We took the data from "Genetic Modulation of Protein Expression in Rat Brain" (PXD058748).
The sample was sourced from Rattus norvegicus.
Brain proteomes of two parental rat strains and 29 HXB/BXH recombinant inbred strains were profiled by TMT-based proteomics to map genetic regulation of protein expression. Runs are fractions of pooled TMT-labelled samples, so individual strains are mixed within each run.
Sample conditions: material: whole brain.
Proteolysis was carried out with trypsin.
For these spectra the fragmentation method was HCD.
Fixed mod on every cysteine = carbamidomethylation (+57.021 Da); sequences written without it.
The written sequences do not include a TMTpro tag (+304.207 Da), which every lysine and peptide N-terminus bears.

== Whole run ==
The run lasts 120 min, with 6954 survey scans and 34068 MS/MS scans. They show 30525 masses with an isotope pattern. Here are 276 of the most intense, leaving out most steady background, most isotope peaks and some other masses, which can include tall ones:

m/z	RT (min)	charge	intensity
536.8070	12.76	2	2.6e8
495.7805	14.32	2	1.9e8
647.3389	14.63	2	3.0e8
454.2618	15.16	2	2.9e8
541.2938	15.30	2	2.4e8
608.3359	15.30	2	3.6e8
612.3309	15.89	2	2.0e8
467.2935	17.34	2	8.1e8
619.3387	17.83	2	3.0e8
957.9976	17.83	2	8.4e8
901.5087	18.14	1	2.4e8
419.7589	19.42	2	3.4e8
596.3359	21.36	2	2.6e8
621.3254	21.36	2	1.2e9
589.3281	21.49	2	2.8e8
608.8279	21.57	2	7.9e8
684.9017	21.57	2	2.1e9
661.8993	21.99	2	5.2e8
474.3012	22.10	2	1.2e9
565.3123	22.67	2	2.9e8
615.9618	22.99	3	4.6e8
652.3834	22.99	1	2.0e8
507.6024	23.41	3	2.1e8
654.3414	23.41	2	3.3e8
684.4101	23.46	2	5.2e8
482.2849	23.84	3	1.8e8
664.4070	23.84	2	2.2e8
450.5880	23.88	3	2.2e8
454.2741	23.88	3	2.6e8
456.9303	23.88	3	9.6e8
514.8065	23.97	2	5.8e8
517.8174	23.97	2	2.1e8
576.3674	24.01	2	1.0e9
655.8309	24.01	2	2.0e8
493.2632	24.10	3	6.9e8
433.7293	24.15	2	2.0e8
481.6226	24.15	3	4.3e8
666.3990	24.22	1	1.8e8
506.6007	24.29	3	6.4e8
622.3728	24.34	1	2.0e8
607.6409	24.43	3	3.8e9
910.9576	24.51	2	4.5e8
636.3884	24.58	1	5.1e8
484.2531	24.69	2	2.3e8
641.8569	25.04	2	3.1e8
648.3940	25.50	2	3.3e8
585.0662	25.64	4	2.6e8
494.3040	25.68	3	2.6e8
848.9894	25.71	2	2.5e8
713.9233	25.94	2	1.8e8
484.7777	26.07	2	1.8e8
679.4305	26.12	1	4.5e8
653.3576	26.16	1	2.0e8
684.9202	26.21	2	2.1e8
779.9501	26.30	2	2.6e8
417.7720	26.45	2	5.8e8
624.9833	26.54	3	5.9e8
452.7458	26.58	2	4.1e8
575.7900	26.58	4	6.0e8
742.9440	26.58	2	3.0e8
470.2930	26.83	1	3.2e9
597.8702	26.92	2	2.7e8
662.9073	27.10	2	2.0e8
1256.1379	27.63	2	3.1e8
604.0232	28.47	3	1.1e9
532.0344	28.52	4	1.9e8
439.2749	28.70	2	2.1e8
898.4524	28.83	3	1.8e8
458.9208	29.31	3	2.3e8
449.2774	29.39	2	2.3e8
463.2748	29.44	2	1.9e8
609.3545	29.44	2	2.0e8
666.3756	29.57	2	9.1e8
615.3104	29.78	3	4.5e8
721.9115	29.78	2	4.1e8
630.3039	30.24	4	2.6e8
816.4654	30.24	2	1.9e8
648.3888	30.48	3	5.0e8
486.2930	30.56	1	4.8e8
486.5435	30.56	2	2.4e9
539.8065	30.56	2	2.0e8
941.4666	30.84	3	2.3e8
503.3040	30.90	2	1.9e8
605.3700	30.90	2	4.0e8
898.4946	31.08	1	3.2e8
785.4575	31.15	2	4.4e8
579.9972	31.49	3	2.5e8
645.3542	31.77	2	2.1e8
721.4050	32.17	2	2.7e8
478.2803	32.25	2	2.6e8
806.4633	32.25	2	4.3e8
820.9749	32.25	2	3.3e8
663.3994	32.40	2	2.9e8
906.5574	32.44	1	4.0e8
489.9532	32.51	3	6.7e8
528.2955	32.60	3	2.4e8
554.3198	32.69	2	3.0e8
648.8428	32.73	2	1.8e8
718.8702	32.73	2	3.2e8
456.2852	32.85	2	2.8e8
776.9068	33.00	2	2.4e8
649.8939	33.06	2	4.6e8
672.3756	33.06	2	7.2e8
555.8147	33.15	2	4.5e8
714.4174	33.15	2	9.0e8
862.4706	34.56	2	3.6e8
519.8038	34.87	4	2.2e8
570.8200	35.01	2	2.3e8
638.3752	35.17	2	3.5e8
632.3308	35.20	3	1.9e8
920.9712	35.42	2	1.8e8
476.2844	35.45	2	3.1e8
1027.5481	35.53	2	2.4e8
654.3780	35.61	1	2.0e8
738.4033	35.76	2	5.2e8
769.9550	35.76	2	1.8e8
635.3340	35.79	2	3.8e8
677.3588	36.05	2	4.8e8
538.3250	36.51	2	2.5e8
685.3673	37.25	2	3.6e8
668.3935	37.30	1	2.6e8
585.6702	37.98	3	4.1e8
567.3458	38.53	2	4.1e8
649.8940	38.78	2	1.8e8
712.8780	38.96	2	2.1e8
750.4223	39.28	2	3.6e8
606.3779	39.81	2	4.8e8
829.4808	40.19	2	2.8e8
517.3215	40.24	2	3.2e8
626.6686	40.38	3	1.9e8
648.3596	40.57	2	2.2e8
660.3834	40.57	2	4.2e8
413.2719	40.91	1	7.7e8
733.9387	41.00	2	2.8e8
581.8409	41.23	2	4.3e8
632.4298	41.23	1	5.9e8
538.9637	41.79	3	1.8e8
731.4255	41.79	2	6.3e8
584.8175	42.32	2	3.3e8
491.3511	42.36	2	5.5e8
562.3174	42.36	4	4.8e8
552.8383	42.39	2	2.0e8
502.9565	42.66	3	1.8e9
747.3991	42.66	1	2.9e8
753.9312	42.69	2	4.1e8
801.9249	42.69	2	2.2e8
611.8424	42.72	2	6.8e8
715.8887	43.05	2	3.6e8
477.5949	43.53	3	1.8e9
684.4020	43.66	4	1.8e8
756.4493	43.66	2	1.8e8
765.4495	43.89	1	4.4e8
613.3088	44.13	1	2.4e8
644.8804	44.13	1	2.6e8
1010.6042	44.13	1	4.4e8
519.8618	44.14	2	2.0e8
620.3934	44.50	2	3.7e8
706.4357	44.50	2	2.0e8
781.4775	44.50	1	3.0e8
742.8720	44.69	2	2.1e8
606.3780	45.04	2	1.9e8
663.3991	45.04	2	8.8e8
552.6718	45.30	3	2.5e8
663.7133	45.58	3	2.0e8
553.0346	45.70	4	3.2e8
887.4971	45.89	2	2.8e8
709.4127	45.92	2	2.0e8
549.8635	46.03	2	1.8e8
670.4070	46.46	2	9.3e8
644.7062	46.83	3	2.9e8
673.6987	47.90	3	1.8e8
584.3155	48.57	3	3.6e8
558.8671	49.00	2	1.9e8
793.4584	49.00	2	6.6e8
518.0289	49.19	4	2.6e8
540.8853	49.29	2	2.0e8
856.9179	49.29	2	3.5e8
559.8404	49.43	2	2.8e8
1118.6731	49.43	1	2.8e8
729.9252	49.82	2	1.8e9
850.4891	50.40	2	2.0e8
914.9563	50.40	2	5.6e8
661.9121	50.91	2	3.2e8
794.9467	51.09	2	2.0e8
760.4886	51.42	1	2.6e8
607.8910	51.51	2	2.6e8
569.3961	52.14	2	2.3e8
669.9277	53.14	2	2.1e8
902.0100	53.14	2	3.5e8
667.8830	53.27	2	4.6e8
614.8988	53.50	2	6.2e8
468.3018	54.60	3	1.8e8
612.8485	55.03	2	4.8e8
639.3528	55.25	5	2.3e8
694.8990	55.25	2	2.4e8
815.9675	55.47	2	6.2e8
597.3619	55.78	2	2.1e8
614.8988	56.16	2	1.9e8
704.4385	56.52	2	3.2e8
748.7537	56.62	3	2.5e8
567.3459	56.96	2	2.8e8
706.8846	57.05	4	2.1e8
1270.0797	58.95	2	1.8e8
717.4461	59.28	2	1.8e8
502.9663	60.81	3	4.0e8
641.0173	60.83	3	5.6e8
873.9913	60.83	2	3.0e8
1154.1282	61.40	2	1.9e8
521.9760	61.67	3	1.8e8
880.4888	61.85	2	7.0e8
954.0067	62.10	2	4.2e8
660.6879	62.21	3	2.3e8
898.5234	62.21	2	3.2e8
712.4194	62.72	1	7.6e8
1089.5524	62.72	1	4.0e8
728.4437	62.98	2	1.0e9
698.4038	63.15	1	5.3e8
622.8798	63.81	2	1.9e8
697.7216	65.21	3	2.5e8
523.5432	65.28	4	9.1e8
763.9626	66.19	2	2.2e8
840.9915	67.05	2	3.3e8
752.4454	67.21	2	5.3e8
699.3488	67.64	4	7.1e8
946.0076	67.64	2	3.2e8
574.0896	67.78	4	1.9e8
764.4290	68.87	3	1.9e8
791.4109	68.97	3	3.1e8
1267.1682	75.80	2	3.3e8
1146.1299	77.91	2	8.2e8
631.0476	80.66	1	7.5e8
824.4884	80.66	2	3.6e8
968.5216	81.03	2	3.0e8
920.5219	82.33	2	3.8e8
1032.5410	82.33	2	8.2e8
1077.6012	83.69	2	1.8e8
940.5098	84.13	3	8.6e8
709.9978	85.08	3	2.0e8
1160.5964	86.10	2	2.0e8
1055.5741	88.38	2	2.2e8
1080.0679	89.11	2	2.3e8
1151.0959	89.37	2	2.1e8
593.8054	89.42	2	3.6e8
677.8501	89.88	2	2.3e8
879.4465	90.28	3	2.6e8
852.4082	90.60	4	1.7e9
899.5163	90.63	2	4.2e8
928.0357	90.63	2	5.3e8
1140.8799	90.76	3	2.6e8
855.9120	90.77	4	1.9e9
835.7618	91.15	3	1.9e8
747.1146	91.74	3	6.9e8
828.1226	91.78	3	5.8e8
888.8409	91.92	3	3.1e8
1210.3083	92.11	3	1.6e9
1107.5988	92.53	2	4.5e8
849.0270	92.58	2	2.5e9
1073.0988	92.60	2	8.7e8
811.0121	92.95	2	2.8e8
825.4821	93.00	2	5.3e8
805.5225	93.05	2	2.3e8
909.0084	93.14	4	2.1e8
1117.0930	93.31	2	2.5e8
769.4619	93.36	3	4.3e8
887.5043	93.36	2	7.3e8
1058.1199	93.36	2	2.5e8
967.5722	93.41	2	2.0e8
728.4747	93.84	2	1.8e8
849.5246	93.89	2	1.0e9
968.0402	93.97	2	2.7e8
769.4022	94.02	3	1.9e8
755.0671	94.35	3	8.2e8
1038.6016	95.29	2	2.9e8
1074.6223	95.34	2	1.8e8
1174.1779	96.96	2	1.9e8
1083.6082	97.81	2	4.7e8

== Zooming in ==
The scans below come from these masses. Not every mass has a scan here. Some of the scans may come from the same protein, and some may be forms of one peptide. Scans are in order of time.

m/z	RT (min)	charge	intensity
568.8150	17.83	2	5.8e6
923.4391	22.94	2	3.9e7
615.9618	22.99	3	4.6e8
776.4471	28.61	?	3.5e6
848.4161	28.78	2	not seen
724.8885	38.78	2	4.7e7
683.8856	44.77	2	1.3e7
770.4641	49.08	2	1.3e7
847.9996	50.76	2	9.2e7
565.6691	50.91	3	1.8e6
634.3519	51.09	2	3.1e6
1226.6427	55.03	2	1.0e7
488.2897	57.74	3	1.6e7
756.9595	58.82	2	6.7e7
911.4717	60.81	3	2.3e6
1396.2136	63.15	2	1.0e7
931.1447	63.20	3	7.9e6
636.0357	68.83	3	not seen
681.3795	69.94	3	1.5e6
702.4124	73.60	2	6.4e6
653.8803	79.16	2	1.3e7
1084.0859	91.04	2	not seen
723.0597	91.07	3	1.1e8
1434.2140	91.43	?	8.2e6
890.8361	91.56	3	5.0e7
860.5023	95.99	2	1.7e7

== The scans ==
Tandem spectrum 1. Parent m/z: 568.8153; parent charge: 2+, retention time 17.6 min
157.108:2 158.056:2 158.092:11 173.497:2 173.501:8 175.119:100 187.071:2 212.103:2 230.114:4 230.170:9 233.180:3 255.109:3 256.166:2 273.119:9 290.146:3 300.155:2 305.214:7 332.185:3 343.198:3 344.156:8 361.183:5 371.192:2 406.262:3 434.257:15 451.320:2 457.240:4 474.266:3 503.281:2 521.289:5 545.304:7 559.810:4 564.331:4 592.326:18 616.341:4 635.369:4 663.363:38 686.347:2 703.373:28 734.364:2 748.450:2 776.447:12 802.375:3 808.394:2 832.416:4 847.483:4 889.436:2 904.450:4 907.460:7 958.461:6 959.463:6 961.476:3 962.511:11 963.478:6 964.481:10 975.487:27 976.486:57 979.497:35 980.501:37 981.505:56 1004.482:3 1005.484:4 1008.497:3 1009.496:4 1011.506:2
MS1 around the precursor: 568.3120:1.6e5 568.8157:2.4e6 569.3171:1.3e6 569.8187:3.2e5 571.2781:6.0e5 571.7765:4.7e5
Assigned peaks: 175.119 = y1, 290.146 = y2, 361.183 = y3, 474.266 = y4, 545.304 = y5, 616.341 = y6, 703.373 = y7, 434.257 = b1, 521.289 = b2, 592.326 = b3, 663.363 = b4, 776.447 = b5, 847.483 = b6, 962.511 = b7, 157.108 = y1-H2O, 158.092 = y1-NH3, 273.119 = y2-NH3, 344.156 = y3-NH3, 457.240 = y4-NH3, 686.347 = y7-NH3, 503.281 = b2-H2O, 406.262 = a1, 564.331 = a3, 635.369 = a4, 748.450 = a5, 559.810 = parent-H2O²⁺, 187.071 = internal-AD, 212.103 = internal-SAA-H2O, 230.114 = internal-SAA, 256.166 = internal-AAL, 300.155 = internal-LAD, 343.198 = internal-SAAL, 371.192 = internal-ALAD, 305.214 = cleaved tag
Interpretation: ESAALADR 99%
From: Ecotropic viral integration site 5-like (Evi5l, A0A0G2K1A4)

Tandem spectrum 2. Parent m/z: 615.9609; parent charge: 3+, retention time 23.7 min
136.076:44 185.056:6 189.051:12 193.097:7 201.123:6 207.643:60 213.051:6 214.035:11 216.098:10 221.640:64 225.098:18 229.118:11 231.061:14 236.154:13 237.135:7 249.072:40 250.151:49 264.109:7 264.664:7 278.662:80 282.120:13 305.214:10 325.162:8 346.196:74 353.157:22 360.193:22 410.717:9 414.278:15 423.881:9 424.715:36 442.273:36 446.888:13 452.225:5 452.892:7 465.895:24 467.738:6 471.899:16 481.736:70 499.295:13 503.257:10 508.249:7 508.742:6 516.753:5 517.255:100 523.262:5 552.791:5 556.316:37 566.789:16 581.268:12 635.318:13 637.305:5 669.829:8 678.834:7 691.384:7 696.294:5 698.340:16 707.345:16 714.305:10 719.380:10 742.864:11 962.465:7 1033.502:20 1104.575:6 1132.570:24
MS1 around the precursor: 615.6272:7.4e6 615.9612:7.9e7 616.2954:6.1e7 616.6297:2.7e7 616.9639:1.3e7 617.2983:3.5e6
Assigned peaks: 249.072 = y2, 714.305 = y7, 442.273 = b1, 221.640 = b1²⁺, 499.295 = b2, 250.151 = b2²⁺, 556.316 = b3, 278.662 = b3²⁺, 719.380 = b4, 360.193 = b4²⁺, 424.715 = b5²⁺, 962.465 = b6, 481.736 = b6²⁺, 1033.502 = b7, 517.255 = b7²⁺, 1132.570 = b8, 566.789 = b8²⁺, 635.318 = b9²⁺, 678.834 = b10²⁺, 707.345 = b11²⁺, 742.864 = b12²⁺, 231.061 = y2-H2O, 696.294 = y7-H2O, 508.249 = b7-H2O²⁺, 508.742 = b7-NH3²⁺, 669.829 = b10-H2O²⁺, 698.340 = b11-H2O²⁺, 414.278 = a1, 691.384 = a4, 1104.575 = a8, 201.123 = internal-LD-CO, 216.098 = internal-SGA, 225.098 = internal-HS, 229.118 = internal-LD, 237.135 = internal-VH, 264.109 = internal-HSG-H2O, 282.120 = internal-HSG, 353.157 = internal-HSGA, 136.076 = imm. Y, 305.214 = cleaved tag
Interpretation: HGGYENAVHSGALDD 99%
From: T-complex protein 1 subunit alpha (Tcp1, P28480)

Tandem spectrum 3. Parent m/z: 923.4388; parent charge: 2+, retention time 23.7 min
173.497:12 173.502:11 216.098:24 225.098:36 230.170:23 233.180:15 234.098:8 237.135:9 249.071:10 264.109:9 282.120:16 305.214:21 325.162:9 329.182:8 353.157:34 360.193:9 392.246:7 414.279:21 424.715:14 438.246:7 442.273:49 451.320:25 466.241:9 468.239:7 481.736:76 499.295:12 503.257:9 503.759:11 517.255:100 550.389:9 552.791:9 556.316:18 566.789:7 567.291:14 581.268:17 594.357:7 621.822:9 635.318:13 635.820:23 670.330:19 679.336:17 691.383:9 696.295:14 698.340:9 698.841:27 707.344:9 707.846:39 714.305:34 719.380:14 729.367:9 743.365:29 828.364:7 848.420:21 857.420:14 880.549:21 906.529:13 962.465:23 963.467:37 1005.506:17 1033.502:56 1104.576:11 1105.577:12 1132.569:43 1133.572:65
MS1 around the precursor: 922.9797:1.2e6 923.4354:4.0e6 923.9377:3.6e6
Same neutral mass as scan 2, in a different charge state and at about the same time. Recurring here: that scan's b7, b7²⁺, b8, b8²⁺, b9²⁺, b11²⁺, y2 and y7.
Assigned peaks: 249.071 = y2, 714.305 = y7, 442.273 = b1, 499.295 = b2, 556.316 = b3, 719.380 = b4, 848.420 = b5, 962.465 = b6, 1033.502 = b7, 517.255 = b7²⁺, 1132.569 = b8, 566.789 = b8²⁺, 635.318 = b9²⁺, 707.344 = b11²⁺, 696.295 = y7-H2O, 698.340 = b11-H2O²⁺, 414.279 = a1, 691.383 = a4, 1005.506 = a7, 1104.576 = a8, 216.098 = internal-SGA, 264.109 = internal-HSG-H2O, 282.120 = internal-HSG, 329.182 = internal-SGAL, 353.157 = internal-HSGA, 305.214 = cleaved tag, 1105.577 = a8+i
Interpretation: HGGYENAVHSGALDD 99%
From: T-complex protein 1 subunit alpha (Tcp1, P28480)

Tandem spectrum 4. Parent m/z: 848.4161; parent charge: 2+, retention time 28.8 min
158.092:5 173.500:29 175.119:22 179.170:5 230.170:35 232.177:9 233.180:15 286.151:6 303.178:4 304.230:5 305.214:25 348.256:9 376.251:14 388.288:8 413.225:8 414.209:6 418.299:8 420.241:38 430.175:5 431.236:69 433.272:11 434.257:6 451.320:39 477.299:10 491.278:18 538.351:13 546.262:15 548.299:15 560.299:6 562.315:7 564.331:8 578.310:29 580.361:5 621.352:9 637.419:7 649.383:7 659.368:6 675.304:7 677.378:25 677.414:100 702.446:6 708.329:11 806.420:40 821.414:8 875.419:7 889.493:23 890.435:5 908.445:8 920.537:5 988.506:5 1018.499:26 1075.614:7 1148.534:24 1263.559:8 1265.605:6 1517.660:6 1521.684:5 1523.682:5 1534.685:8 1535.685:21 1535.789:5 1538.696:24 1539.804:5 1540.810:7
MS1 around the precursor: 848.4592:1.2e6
Assigned peaks: 175.119 = y1, 303.178 = y2, 431.236 = y3, 546.262 = y4, 675.304 = y5, 875.419 = y7, 988.506 = y8, 1148.534 = y9, 1263.559 = y10, 433.272 = b1, 548.299 = b2, 708.329 = b3, 821.414 = b4, 908.445 = b5, 1265.605 = b8, 158.092 = y1-NH3, 286.151 = y2-NH3, 413.225 = y3-H2O, 414.209 = y3-NH3, 890.435 = b5-H2O, 305.214 = cleaved tag
Interpretation: QDCISLEDQQR 99%
From: E3 ubiquitin-protein ligase (Dtx3l, D3Z8X6)

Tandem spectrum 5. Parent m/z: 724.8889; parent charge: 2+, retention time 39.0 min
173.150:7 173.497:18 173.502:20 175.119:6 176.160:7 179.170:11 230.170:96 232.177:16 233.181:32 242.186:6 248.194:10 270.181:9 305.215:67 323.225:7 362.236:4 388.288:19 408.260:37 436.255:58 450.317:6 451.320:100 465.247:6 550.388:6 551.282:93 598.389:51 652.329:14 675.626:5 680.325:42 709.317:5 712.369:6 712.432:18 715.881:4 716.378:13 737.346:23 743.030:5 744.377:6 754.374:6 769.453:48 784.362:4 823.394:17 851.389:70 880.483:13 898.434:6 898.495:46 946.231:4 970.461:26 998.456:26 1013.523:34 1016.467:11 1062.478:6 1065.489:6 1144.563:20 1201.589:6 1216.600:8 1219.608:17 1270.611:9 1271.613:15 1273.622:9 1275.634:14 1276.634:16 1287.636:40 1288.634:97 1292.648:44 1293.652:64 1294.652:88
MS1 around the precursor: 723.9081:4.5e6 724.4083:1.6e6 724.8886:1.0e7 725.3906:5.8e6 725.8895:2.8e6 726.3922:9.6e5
Assigned peaks: 451.320 = y1, 598.389 = y2, 712.432 = y3, 769.453 = y4, 898.495 = y5, 1013.523 = y6, 436.255 = b1, 551.282 = b2, 680.325 = b3, 737.346 = b4, 851.389 = b5, 998.456 = b6, 880.483 = y5-H2O, 408.260 = a1, 652.329 = a3, 823.394 = a5, 970.461 = a6, 715.881 = parent-H2O²⁺, 716.378 = parent-NH3²⁺, 305.215 = cleaved tag
Interpretation: MDEGNFK 99%
From: Neural cell adhesion molecule 1 (Ncam1, A0A8I6ACD2)

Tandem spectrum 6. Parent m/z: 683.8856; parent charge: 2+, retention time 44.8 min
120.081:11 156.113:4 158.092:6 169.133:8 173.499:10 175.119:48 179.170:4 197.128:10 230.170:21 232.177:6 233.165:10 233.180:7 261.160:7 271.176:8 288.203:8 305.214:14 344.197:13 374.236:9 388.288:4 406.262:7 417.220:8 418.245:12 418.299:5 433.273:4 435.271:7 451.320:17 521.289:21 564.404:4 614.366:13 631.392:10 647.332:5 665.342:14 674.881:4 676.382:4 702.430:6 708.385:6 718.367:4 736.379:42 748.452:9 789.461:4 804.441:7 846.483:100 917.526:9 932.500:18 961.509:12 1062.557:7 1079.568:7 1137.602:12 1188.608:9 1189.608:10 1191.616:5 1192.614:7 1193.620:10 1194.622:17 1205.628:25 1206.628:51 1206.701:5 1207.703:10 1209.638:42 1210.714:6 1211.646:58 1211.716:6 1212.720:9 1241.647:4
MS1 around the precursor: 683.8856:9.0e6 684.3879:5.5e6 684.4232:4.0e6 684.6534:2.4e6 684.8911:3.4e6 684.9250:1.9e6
Assigned peaks: 175.119 = y1, 288.203 = y2, 435.271 = y3, 631.392 = y5, 702.430 = y6, 789.461 = y7, 846.483 = y8, 961.509 = y9, 406.262 = b1, 521.289 = b2, 665.342 = b4, 736.379 = b5, 932.500 = b7, 1079.568 = b8, 158.092 = y1-NH3, 271.176 = y2-NH3, 418.245 = y3-NH3, 614.366 = y5-NH3, 647.332 = b4-H2O, 718.367 = b5-H2O, 708.385 = a5, 674.881 = parent-H2O²⁺, 169.133 = internal-PV-CO, 197.128 = internal-PV, 233.165 = internal-FI-CO, 261.160 = internal-FI, 344.197 = internal-PVF, 120.081 = imm. F, 305.214 = cleaved tag
Interpretation: TDGSAPVFIR 99%
From: Acyl-CoA synthetase family member 3 (Acsf3, D3ZUX7)

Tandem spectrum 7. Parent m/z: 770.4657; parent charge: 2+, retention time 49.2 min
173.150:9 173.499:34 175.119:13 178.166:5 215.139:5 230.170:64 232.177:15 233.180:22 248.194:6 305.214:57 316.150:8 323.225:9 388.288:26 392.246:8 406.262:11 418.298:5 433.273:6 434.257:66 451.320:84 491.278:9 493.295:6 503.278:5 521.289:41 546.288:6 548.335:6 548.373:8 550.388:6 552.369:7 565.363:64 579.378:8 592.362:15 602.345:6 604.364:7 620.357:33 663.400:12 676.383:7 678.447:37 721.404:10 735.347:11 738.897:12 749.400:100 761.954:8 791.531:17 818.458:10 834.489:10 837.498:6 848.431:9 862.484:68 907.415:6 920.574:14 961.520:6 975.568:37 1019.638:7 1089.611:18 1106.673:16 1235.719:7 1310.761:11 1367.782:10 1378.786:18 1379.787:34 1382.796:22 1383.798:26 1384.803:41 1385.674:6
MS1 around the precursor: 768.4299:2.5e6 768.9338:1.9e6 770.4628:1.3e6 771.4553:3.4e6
Assigned peaks: 451.320 = y1, 565.363 = y2, 678.447 = y3, 791.531 = y4, 920.574 = y5, 1019.638 = y6, 1106.673 = y7, 434.257 = b1, 521.289 = b2, 620.357 = b3, 749.400 = b4, 862.484 = b5, 975.568 = b6, 1089.611 = b7, 548.335 = y2-NH3, 503.278 = b2-H2O, 602.345 = b3-H2O, 406.262 = a1, 493.295 = a2, 592.362 = a3, 721.404 = a4, 834.489 = a5, 761.954 = parent-NH3²⁺, 316.150 = internal-SVE, 305.214 = cleaved tag
Interpretation: ESVEIINK 99%
From: Ornithine aminotransferase, mitochondrial (Oat, P04182)

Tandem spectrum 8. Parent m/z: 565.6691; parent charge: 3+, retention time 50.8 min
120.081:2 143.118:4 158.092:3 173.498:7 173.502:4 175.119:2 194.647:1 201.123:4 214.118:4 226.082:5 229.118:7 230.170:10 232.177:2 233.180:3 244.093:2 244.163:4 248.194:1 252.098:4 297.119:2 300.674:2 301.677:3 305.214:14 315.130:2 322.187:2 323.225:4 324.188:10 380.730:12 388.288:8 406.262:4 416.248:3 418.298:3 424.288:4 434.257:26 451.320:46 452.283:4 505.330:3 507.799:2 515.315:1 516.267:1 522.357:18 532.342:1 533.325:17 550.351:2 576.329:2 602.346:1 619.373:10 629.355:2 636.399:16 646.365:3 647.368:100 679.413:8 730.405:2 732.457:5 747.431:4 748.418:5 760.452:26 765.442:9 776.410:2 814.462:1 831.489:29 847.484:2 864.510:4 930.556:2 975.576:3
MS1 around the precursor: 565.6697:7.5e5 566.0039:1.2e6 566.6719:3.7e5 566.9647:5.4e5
Assigned peaks: 451.320 = y1, 522.357 = y2, 636.399 = y3, 765.442 = y4, 864.510 = y5, 434.257 = b1, 533.325 = b2, 647.368 = b3, 760.452 = b4, 831.489 = b5, 930.556 = b6, 747.431 = y4-H2O, 748.418 = y4-NH3, 847.484 = y5-NH3, 515.315 = b2-H2O, 629.355 = b3-H2O, 814.462 = b5-NH3, 406.262 = a1, 505.330 = a2, 619.373 = a3, 732.457 = a4, 201.123 = internal-VE-CO, 214.118 = internal-VN, 226.082 = internal-EN-H2O, 229.118 = internal-VE, 244.093 = internal-EN, 297.119 = internal-ENA-H2O, 315.130 = internal-ENA, 305.214 = cleaved tag
Interpretation: EVNLAVENAK 99%
From: 4-trimethylaminobutyraldehyde dehydrogenase (Aldh9a1, Q9JLJ3)

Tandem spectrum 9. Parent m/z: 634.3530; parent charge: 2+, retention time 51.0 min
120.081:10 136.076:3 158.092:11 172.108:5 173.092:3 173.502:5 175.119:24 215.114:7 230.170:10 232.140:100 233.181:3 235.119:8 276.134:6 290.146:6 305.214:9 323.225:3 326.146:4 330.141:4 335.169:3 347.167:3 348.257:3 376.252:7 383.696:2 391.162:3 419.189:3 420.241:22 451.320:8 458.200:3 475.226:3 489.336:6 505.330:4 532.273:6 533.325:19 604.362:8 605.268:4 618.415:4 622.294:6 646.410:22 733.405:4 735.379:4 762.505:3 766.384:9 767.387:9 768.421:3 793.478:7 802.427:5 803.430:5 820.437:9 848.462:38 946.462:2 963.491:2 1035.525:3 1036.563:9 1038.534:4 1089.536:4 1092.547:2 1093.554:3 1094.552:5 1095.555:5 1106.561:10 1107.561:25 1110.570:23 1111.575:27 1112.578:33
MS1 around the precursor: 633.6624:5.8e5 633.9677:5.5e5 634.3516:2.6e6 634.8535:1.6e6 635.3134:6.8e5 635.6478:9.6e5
Assigned peaks: 175.119 = y1, 232.140 = y2, 347.167 = y3, 475.226 = y4, 622.294 = y5, 735.379 = y6, 848.462 = y7, 420.241 = b1, 533.325 = b2, 646.410 = b3, 793.478 = b4, 1036.563 = b6, 158.092 = y1-NH3, 215.114 = y2-NH3, 330.141 = y3-NH3, 458.200 = y4-NH3, 605.268 = y5-NH3, 505.330 = a2, 618.415 = a3, 276.134 = internal-FQ, 391.162 = internal-FQD, 120.081 = imm. F, 305.214 = cleaved tag
Interpretation: DLIFQDGR 99%
From: RasGEF domain family, member 1A (Rasgef1a, A0ABK0LHK1)

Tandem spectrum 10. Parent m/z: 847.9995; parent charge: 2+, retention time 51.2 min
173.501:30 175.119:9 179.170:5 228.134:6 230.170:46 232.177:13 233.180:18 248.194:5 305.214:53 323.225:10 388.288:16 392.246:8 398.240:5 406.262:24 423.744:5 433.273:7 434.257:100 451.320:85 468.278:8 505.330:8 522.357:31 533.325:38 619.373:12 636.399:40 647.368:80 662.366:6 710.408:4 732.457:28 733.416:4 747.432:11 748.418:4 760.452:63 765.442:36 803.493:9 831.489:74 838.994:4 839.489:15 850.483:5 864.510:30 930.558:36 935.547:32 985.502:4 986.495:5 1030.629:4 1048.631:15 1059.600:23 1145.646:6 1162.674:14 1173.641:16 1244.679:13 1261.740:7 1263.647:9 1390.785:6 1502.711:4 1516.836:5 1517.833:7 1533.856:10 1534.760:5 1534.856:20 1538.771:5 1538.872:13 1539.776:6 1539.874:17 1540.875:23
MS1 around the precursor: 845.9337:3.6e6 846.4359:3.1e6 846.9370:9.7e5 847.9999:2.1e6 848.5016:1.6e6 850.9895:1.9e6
The same neutral mass as scan 8, at another charge and at about the same time. Recurring here: scan 8's b4, b5, b6, y1, y2, y3, y4 and y5.
Assigned peaks: 451.320 = y1, 522.357 = y2, 636.399 = y3, 765.442 = y4, 864.510 = y5, 935.547 = y6, 468.278 = y6²⁺, 1048.631 = y7, 1162.674 = y8, 1261.740 = y9, 434.257 = b1, 533.325 = b2, 647.368 = b3, 760.452 = b4, 831.489 = b5, 930.558 = b6, 1059.600 = b7, 1173.641 = b8, 1244.679 = b9, 747.432 = y4-H2O, 748.418 = y4-NH3, 1030.629 = y7-H2O, 1145.646 = y8-NH3, 406.262 = a1, 505.330 = a2, 619.373 = a3, 732.457 = a4, 803.493 = a5, 838.994 = parent-H2O²⁺, 839.489 = parent-NH3²⁺, 228.134 = internal-NL, 398.240 = internal-VNLA, 305.214 = cleaved tag
Interpretation: EVNLAVENAK 99%
From: 4-trimethylaminobutyraldehyde dehydrogenase (Aldh9a1, Q9JLJ3)

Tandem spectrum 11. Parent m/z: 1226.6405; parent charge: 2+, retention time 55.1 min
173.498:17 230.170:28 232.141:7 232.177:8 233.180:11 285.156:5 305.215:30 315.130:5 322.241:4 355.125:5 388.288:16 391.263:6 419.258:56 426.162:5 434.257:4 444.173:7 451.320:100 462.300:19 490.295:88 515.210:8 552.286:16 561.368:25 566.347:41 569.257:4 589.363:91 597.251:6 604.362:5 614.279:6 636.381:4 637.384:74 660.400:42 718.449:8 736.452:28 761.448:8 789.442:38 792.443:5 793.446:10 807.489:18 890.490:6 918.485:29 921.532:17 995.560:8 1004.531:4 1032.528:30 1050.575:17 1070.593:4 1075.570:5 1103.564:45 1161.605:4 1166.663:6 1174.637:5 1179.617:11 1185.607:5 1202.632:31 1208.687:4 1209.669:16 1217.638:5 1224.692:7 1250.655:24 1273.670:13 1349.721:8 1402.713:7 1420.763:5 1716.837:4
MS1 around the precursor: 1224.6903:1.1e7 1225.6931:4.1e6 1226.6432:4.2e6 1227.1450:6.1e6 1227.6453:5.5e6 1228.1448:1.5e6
Assigned peaks: 451.320 = y1, 566.347 = y2, 637.384 = y3, 736.452 = y4, 807.489 = y5, 921.532 = y6, 1050.575 = y7, 1179.617 = y8, 1250.655 = y9, 1349.721 = y10, 1420.763 = y11, 419.258 = b1, 490.295 = b2, 589.363 = b3, 660.400 = b4, 789.442 = b5, 918.485 = b6, 1032.528 = b7, 1103.564 = b8, 1202.632 = b9, 1273.670 = b10, 1402.713 = b11, 1716.837 = b14, 1161.605 = y8-H2O, 1185.607 = b9-NH3, 391.263 = a1, 462.300 = a2, 561.368 = a3, 761.448 = a5, 890.490 = a6, 1004.531 = a7, 1075.570 = a8, 1174.637 = a9, 1217.638 = parent-H2O²⁺, 285.156 = internal-NAV, 315.130 = internal-ENA, 444.173 = internal-AEEN, 305.215 = cleaved tag
Interpretation: NAVAEENAVAEENAVADK 99%
From: Outer kinetochore KNL1 complex subunit ZWINT (Zwint, Q8VIL3)

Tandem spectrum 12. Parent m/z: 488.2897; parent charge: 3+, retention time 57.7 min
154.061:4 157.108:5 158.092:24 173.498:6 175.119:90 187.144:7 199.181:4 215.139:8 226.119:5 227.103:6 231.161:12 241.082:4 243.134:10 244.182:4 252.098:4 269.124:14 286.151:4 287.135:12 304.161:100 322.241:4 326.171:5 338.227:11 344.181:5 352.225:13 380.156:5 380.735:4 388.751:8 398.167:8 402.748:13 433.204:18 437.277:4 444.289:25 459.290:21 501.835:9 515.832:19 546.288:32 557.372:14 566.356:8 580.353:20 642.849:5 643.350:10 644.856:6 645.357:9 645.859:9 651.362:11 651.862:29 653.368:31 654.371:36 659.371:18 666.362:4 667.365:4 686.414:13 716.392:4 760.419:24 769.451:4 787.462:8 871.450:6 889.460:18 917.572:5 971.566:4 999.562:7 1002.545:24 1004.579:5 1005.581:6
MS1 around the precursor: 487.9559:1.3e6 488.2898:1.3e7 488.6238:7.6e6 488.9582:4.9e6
Assigned peaks: 175.119 = y1, 304.161 = y2, 433.204 = y3, 546.288 = y4, 659.371 = y5, 760.419 = y6, 889.460 = y7, 1002.545 = y8, 231.161 = b1²⁺, 352.225 = b3²⁺, 402.748 = b4²⁺, 917.572 = b5, 459.290 = b5²⁺, 515.832 = b6²⁺, 580.353 = b7²⁺, 157.108 = y1-H2O, 158.092 = y1-NH3, 286.151 = y2-H2O, 287.135 = y2-NH3, 871.450 = y7-H2O, 557.372 = b2-NH3, 686.414 = b3-NH3, 787.462 = b4-NH3, 187.144 = internal-TL-CO, 215.139 = internal-TL, 243.134 = internal-LE, 326.171 = internal-LET-H2O, 344.181 = internal-LET
Interpretation: RLETLLEER 99%
From: Glutamate receptor ionotropic, NMDA 1 (Grin1, P35439)

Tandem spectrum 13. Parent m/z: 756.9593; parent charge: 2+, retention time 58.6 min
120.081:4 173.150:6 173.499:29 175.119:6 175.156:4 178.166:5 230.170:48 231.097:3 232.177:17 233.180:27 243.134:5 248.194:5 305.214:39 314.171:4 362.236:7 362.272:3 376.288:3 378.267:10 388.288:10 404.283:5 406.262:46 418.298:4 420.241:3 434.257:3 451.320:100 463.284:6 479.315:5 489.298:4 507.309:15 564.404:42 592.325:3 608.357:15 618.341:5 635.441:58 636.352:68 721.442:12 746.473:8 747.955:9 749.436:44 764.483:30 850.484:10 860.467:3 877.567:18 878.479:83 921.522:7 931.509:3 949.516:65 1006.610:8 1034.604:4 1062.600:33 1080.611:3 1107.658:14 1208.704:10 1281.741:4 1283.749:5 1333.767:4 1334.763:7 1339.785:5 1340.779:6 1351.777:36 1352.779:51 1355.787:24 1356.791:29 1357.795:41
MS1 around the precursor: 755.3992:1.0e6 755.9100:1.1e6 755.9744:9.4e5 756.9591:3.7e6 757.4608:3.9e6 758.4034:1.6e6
Assigned peaks: 451.320 = y1, 564.404 = y2, 635.441 = y3, 764.483 = y4, 877.567 = y5, 1006.610 = y6, 1107.658 = y7, 406.262 = b1, 507.309 = b2, 636.352 = b3, 749.436 = b4, 878.479 = b5, 949.516 = b6, 1062.600 = b7, 746.473 = y4-H2O, 489.298 = b2-H2O, 618.341 = b3-H2O, 860.467 = b5-H2O, 931.509 = b6-H2O, 378.267 = a1, 479.315 = a2, 608.357 = a3, 721.442 = a4, 850.484 = a5, 921.522 = a6, 1034.604 = a7, 747.955 = parent-H2O²⁺, 231.097 = internal-TE, 243.134 = internal-EL, 314.171 = internal-LEA, 305.214 = cleaved tag
Interpretation: TTELEALK 99%
From: Neurofilament heavy polypeptide (Nefh, P16884)

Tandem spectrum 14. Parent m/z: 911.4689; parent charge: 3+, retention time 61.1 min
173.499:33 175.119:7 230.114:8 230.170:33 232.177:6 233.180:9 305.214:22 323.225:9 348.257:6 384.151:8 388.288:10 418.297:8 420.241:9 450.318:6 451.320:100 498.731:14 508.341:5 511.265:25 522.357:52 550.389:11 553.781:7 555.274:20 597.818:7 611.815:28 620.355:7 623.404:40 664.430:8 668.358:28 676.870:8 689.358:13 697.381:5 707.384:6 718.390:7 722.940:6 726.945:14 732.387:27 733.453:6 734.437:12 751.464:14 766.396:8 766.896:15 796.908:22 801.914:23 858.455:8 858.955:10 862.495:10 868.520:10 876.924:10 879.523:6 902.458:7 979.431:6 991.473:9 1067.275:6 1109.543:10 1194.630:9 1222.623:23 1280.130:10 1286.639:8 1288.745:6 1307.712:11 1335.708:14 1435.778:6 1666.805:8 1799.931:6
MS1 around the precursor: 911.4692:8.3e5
Assigned peaks: 451.320 = y1, 522.357 = y2, 623.404 = y3, 751.464 = y4, 879.523 = y5, 707.384 = b3, 498.731 = b5²⁺, 1109.543 = b6, 555.274 = b6²⁺, 1222.623 = b7, 611.815 = b7²⁺, 1335.708 = b8, 668.358 = b8²⁺, 732.387 = b9²⁺, 796.908 = b10²⁺, 876.924 = b11²⁺, 991.473 = b13²⁺, 733.453 = y4-H2O, 734.437 = y4-NH3, 862.495 = y5-NH3, 979.431 = b5-NH3, 1194.630 = a7, 1307.712 = a8, 230.114 = internal-TQ, 305.214 = cleaved tag
Interpretation: MRDCELLLQECTQQTAK 99%
From: SEC14-like protein 2 (Sec14l2, Q99MS0)

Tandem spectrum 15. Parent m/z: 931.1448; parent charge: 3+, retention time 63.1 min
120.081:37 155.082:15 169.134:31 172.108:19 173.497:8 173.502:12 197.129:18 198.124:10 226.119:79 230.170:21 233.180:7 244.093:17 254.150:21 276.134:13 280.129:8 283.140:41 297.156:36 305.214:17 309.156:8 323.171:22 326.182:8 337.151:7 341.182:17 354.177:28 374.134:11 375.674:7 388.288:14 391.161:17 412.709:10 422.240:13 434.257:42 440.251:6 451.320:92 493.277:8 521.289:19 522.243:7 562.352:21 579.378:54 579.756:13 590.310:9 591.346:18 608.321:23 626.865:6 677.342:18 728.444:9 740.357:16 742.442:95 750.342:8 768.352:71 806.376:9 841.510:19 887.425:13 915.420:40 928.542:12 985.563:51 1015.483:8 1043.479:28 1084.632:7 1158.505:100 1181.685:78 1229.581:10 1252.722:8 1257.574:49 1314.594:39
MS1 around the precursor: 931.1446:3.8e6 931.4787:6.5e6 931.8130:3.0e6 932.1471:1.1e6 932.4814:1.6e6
Assigned peaks: 451.320 = y1, 579.378 = y2, 742.442 = y3, 841.510 = y4, 928.542 = y5, 985.563 = y6, 1084.632 = y7, 1181.685 = y8, 591.346 = y8²⁺, 1252.722 = y9, 626.865 = y9²⁺, 434.257 = b1, 521.289 = b2, 608.321 = b3, 768.352 = b4, 915.420 = b5, 1043.479 = b6, 1158.505 = b7, 1257.574 = b8, 1314.594 = b9, 562.352 = y2-NH3, 590.310 = b3-H2O, 750.342 = b4-H2O, 740.357 = a4, 887.425 = a5, 1015.483 = a6, 1229.581 = a8, 155.082 = internal-GP, 169.134 = internal-PV-CO, 197.129 = internal-PV, 198.124 = internal-PQ-CO, 226.119 = internal-PQ, 244.093 = internal-QD, 254.150 = internal-VGP, 276.134 = internal-FQ, 283.140 = internal-GPQ, 297.156 = internal-PQA, 341.182 = internal-PVGS, 354.177 = internal-GPQA, 391.161 = internal-FQD, 440.251 = internal-PVGSV, 493.277 = internal-PQAPV, 120.081 = imm. F, 305.214 = cleaved tag
Interpretation: ESSCFQDVGPQAPVGSVYQK 99%
From: Drebrin-like protein (Dbnl, Q9JHL4)

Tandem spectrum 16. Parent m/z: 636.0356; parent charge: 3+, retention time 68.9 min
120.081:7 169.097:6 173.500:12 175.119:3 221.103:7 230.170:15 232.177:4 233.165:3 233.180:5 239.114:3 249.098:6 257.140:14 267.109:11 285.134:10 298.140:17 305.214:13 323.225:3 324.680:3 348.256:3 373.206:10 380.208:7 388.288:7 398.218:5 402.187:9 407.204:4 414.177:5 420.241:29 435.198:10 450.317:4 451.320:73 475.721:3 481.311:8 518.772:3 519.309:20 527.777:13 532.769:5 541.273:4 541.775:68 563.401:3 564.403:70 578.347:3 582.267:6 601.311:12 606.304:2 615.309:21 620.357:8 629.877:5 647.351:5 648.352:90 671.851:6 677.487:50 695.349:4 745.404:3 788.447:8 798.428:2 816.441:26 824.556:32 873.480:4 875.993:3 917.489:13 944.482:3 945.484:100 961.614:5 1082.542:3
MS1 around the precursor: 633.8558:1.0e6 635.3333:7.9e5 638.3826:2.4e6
Assigned peaks: 451.320 = y1, 564.403 = y2, 677.487 = y3, 824.556 = y4, 961.614 = y5, 481.311 = y5²⁺, 629.877 = y8²⁺, 420.241 = b1, 519.309 = b2, 648.352 = b3, 745.404 = b4, 816.441 = b5, 945.484 = b6, 1082.542 = b7, 541.775 = b7²⁺, 615.309 = b8²⁺, 671.851 = b9²⁺, 798.428 = b5-H2O, 532.769 = b7-H2O²⁺, 606.304 = b8-H2O²⁺, 620.357 = a3, 788.447 = a5, 917.489 = a6, 169.097 = internal-PA, 239.114 = internal-EH-CO, 249.098 = internal-EH-H2O, 257.140 = internal-HF-CO, 267.109 = internal-EH, 285.134 = internal-HF, 298.140 = internal-EPA, 398.218 = internal-HFI, 414.177 = internal-EHF, 435.198 = internal-PAEH, 582.267 = internal-PAEHF, 695.349 = internal-PAEHFI, 120.081 = imm. F, 305.214 = cleaved tag
Interpretation: DVEPAEHFILK 99%
From: Arginase-2, mitochondrial (Arg2, O08701)

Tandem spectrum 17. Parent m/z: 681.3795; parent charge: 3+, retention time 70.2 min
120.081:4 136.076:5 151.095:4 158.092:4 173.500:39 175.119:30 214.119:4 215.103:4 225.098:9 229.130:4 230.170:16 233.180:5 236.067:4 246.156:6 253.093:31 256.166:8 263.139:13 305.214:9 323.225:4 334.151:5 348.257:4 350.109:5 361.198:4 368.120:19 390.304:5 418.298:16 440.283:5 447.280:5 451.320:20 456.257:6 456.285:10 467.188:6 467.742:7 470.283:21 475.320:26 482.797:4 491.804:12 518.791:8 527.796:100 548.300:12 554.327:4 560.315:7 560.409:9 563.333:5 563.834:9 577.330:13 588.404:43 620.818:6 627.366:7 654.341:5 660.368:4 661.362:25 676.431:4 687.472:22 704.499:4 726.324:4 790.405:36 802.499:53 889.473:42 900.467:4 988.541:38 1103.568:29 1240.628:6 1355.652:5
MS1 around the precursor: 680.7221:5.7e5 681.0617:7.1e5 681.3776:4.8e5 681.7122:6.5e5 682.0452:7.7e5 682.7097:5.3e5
Assigned peaks: 175.119 = y1, 246.156 = y2, 560.315 = y5, 661.362 = y6, 790.405 = y7, 889.473 = y8, 988.541 = y9, 1103.568 = y10, 1240.628 = y11, 620.818 = y11²⁺, 1355.652 = y12, 418.298 = b1, 475.320 = b2, 588.404 = b3, 687.472 = b4, 802.499 = b5, 470.283 = b6²⁺, 527.796 = b7²⁺, 577.330 = b8²⁺, 158.092 = y1-NH3, 229.130 = y2-NH3, 456.257 = y4-NH3, 518.791 = b7-H2O²⁺, 390.304 = a1, 560.409 = a3, 215.103 = internal-VD, 225.098 = internal-DH-CO, 253.093 = internal-DH, 368.120 = internal-DHD, 467.188 = internal-VDHD, 305.214 = cleaved tag
Interpretation: LGLVDHDVVETSNLAR 99%
From: Adenylyltransferase and sulfurtransferase MOCS3 (Mocs3, A0ABK0L1R3)

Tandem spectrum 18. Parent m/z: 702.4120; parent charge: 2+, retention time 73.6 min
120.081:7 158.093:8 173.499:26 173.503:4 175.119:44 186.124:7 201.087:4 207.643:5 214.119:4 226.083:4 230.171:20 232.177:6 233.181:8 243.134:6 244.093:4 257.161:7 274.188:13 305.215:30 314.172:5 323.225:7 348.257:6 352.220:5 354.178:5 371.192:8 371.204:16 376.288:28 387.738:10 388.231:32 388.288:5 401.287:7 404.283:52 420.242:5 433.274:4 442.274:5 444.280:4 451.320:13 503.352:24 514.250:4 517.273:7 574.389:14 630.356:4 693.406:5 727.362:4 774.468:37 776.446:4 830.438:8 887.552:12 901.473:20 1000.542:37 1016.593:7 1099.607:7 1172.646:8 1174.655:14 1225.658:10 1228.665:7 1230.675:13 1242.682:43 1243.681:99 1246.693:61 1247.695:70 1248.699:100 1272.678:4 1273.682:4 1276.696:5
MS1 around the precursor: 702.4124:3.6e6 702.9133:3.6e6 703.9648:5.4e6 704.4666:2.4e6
Assigned peaks: 175.119 = y1, 274.188 = y2, 388.231 = y3, 517.273 = y4, 630.356 = y5, 830.438 = y7, 901.473 = y8, 1000.542 = y9, 404.283 = b1, 503.352 = b2, 574.389 = b3, 774.468 = b5, 887.552 = b6, 1016.593 = b7, 158.093 = y1-NH3, 257.161 = y2-NH3, 371.204 = y3-NH3, 376.288 = a1, 693.406 = parent-H2O²⁺, 314.172 = internal-EAL, 371.192 = internal-VAEA, 305.215 = cleaved tag
Interpretation: VVAEALENVR 99%
From: F-box protein 22 (Fbxo22, Q32Q88)

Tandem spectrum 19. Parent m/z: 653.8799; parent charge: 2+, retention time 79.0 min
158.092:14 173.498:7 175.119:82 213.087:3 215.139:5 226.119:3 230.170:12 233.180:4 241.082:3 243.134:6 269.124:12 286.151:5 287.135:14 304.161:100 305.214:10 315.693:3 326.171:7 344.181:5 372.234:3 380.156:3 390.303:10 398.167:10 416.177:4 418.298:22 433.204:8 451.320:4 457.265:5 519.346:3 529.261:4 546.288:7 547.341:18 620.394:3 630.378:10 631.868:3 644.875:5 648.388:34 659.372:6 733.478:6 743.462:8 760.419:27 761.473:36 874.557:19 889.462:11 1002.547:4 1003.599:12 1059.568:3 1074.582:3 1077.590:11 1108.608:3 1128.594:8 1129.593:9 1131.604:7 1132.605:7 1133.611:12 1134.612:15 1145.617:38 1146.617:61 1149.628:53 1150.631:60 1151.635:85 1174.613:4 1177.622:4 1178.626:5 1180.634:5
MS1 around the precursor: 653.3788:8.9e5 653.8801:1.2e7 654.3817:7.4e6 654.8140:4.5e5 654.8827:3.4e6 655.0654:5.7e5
Relative to scan 12, the neutral mass is about 156.10 Da lighter. Shared peaks include scan 12's y1, y2, y3, y4, y5, y6 and y7. Shifted by that mass: that scan's b5 to 761.473 (b4 here).
Assigned peaks: 175.119 = y1, 304.161 = y2, 433.204 = y3, 546.288 = y4, 659.372 = y5, 760.419 = y6, 889.462 = y7, 418.298 = b1, 547.341 = b2, 648.388 = b3, 761.473 = b4, 874.557 = b5, 1003.599 = b6, 158.092 = y1-NH3, 286.151 = y2-H2O, 287.135 = y2-NH3, 416.177 = y3-NH3, 529.261 = y4-NH3, 630.378 = b3-H2O, 743.462 = b4-H2O, 390.303 = a1, 519.346 = a2, 620.394 = a3, 733.478 = a4, 644.875 = parent-H2O²⁺, 215.139 = internal-TL, 243.134 = internal-LE, 326.171 = internal-ETL-H2O, 344.181 = internal-ETL, 457.265 = internal-ETLL, 305.214 = cleaved tag
Interpretation: LETLLEER 99%
From: Glutamate receptor ionotropic, NMDA 1 (Grin1, P35439)

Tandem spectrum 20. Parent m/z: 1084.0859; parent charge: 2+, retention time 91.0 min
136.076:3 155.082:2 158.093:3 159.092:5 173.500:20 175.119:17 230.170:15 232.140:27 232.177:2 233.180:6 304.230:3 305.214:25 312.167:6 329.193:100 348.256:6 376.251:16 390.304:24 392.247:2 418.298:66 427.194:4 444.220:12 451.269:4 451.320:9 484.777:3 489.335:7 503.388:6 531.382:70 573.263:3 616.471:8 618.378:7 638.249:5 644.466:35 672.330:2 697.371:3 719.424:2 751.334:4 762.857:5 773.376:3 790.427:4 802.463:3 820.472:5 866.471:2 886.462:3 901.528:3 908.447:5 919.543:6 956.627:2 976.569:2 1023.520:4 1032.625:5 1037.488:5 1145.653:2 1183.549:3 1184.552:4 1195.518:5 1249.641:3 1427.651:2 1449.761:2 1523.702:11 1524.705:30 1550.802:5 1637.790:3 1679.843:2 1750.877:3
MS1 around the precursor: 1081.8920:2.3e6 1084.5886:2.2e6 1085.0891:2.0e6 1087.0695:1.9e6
Assigned peaks: 175.119 = y1, 329.193 = y3, 444.220 = y4, 573.263 = y5, 672.330 = y6, 773.376 = y7, 886.462 = y8, 1023.520 = y9, 1183.549 = y10, 1523.702 = y13, 418.298 = b1, 531.382 = b2, 644.466 = b3, 158.093 = y1-NH3, 312.167 = y3-NH3, 427.194 = y4-NH3, 390.304 = a1, 503.388 = a2, 616.471 = a3, 155.082 = internal-PG, 451.269 = internal-HLTV, 638.249 = internal-PGWCH, 751.334 = internal-PGWCHL, 159.092 = imm. W, 305.214 = cleaved tag, 1184.552 = y10+i
Interpretation: LLLPGWCHLTVEDGPR 99%
From: Neurochondrin (Ncdn, O35095)

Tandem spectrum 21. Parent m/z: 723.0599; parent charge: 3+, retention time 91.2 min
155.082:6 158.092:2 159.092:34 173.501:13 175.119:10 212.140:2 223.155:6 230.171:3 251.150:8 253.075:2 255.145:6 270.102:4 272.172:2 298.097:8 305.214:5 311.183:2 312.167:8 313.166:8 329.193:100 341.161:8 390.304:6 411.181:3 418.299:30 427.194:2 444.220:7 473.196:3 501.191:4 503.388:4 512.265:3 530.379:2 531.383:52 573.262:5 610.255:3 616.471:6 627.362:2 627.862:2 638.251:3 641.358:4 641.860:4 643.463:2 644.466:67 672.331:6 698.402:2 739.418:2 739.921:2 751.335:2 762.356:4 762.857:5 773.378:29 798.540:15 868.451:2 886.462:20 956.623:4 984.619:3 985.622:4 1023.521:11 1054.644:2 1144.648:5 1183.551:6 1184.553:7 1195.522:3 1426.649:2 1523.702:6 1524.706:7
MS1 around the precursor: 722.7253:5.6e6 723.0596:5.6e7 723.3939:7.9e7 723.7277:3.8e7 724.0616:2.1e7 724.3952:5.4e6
Same neutral mass as scan 20, at another charge and at about the same time. Shared peaks include that scan's y4, y5, y6, y7, y8, y9, y10 and y13.
Assigned peaks: 175.119 = y1, 272.172 = y2, 329.193 = y3, 444.220 = y4, 573.262 = y5, 672.331 = y6, 773.378 = y7, 886.462 = y8, 1023.521 = y9, 512.265 = y9²⁺, 1183.551 = y10, 1426.649 = y12, 1523.702 = y13, 762.356 = y13²⁺, 418.299 = b1, 531.383 = b2, 644.466 = b3, 798.540 = b5, 984.619 = b6, 1144.648 = b7, 641.358 = b8²⁺, 158.092 = y1-NH3, 255.145 = y2-NH3, 311.183 = y3-H2O, 312.167 = y3-NH3, 427.194 = y4-NH3, 868.451 = y8-H2O, 739.418 = b10-H2O²⁺, 390.304 = a1, 503.388 = a2, 616.471 = a3, 956.623 = a6, 155.082 = internal-PG, 223.155 = internal-HL-CO, 251.150 = internal-HL, 270.102 = internal-CH-CO, 298.097 = internal-CH, 341.161 = internal-PGW, 411.181 = internal-CHL, 501.191 = internal-PGWC, 638.251 = internal-PGWCH, 751.335 = internal-PGWCHL, 159.092 = imm. W, 305.214 = cleaved tag, 641.860 = b8²⁺+i, 739.921 = b10-H2O²⁺+i, 762.857 = y13²⁺+i, 985.622 = b6+i, 1184.553 = y10+i, 1524.706 = y13+i
Interpretation: LLLPGWCHLTVEDGPR 99%
From: Neurochondrin (Ncdn, O35095)

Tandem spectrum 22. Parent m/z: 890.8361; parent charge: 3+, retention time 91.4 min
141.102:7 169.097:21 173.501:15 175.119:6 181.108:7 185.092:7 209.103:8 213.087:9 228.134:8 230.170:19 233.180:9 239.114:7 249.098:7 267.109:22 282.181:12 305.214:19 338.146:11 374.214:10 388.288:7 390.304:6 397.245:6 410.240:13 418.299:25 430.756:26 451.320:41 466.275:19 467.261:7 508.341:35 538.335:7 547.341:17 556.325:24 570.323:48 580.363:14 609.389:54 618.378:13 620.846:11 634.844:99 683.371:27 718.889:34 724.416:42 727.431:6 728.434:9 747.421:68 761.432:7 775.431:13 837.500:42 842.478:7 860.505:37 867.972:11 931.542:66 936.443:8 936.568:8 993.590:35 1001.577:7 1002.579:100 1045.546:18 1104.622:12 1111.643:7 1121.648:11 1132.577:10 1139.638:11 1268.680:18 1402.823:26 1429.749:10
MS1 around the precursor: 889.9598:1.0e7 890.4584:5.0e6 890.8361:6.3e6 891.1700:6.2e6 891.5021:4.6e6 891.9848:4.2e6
Assigned peaks: 451.320 = y1, 508.341 = y2, 609.389 = y3, 724.416 = y4, 837.500 = y5, 936.568 = y6, 993.590 = y7, 1121.648 = y8, 1402.823 = y11, 418.299 = b1, 547.341 = b2, 618.378 = b3, 747.421 = b4, 860.505 = b5, 931.542 = b6, 1002.579 = b7, 1139.638 = b8, 570.323 = b8²⁺, 1268.680 = b9, 634.844 = b9²⁺, 683.371 = b10²⁺, 718.889 = b11²⁺, 775.431 = b12²⁺, 867.972 = b14²⁺, 1104.622 = y8-NH3, 390.304 = a1, 1111.643 = a8, 141.102 = internal-PA-CO, 169.097 = internal-PA, 181.108 = internal-AH-CO, 209.103 = internal-AH, 239.114 = internal-HE-CO, 249.098 = internal-HE-H2O, 267.109 = internal-HE, 282.181 = internal-PAI, 338.146 = internal-AHE, 410.240 = internal-PAIQ, 467.261 = internal-PAIQG, 305.214 = cleaved tag
Interpretation: LEAELAAHEPAIQGVLDTGK 99%
From: Spectrin alpha chain, non-erythrocytic 1 (Sptan1, P16086)

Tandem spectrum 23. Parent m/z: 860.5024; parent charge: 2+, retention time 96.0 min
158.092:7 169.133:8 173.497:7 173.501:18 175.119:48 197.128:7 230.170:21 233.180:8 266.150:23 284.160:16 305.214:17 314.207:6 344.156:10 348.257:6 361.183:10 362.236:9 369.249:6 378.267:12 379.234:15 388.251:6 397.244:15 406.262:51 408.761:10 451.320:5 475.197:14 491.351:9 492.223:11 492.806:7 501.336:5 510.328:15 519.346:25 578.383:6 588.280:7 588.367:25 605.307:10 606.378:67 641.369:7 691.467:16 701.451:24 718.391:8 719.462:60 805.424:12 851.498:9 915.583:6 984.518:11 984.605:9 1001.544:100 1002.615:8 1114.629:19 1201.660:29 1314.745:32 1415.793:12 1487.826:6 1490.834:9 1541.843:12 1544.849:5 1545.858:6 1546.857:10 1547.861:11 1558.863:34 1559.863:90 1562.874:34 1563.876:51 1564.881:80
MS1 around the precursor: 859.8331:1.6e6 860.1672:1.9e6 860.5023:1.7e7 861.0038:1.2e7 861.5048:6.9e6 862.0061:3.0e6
Assigned peaks: 175.119 = y1, 361.183 = y3, 492.223 = y4, 605.307 = y5, 718.391 = y6, 805.424 = y7, 1001.544 = y9, 1114.629 = y10, 1201.660 = y11, 1314.745 = y12, 406.262 = b1, 519.346 = b2, 606.378 = b3, 719.462 = b4, 915.583 = b6, 1002.615 = b7, 158.092 = y1-NH3, 344.156 = y3-NH3, 475.197 = y4-NH3, 588.280 = y5-NH3, 984.518 = y9-NH3, 501.336 = b2-H2O, 588.367 = b3-H2O, 701.451 = b4-H2O, 984.605 = b7-H2O, 378.267 = a1, 491.351 = a2, 578.383 = a3, 691.467 = a4, 851.498 = parent-H2O²⁺, 169.133 = internal-PV-CO, 197.128 = internal-PV, 266.150 = internal-PVS-H2O, 284.160 = internal-PVS, 314.207 = internal-LSI, 397.244 = internal-SIPV, 510.328 = internal-PVSLL, 641.369 = internal-PVSLLM, 305.214 = cleaved tag
Interpretation: TLSIPVSLLMGER 99%
From: Lysosomal alpha-glucosidase (Gaa, A6HL76)

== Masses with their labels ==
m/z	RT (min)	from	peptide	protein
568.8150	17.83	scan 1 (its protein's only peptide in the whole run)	ESAALADR	Evi5l (rests on one peptide)
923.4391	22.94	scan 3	HGGYENAVHSGALDD	Tcp1
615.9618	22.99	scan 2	HGGYENAVHSGALDD	Tcp1
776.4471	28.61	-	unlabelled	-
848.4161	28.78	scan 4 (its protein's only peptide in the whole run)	QDCISLEDQQR	Dtx3l (rests on one peptide)
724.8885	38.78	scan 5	MDEGNFK	Ncam1
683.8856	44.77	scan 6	TDGSAPVFIR	Acsf3
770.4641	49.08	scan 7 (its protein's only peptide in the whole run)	ESVEIINK	Oat (rests on one peptide)
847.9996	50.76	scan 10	EVNLAVENAK	Aldh9a1
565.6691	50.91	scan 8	EVNLAVENAK	Aldh9a1
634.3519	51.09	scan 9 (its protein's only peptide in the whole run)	DLIFQDGR	Rasgef1a (rests on one peptide)
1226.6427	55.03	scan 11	NAVAEENAVAEENAVADK	Zwint
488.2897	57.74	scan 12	RLETLLEER	Grin1
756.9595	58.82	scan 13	TTELEALK	Nefh
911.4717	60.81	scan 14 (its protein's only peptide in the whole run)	MRDCELLLQECTQQTAK	Sec14l2 (rests on one peptide)
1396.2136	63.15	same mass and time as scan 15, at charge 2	ESSCFQDVGPQAPVGSVYQK	Dbnl
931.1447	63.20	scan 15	ESSCFQDVGPQAPVGSVYQK	Dbnl
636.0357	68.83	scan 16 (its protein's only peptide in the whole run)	DVEPAEHFILK	Arg2 (rests on one peptide)
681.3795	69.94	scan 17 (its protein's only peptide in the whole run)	LGLVDHDVVETSNLAR	Mocs3 (rests on one peptide)
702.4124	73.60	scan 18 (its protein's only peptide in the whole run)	VVAEALENVR	Fbxo22 (rests on one peptide)
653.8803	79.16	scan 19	LETLLEER	Grin1
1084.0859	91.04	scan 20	LLLPGWCHLTVEDGPR	Ncdn
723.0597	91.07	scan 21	LLLPGWCHLTVEDGPR	Ncdn
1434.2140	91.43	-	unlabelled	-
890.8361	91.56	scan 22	LEAELAAHEPAIQGVLDTGK	Sptan1
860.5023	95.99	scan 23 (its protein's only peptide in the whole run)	TLSIPVSLLMGER	Gaa (rests on one peptide)

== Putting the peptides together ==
- Scans 12 and 19: 2 peptides of Glutamate receptor ionotropic, NMDA 1 (Grin1, P35439). These scans cover residues 179-187 of its 938 residues.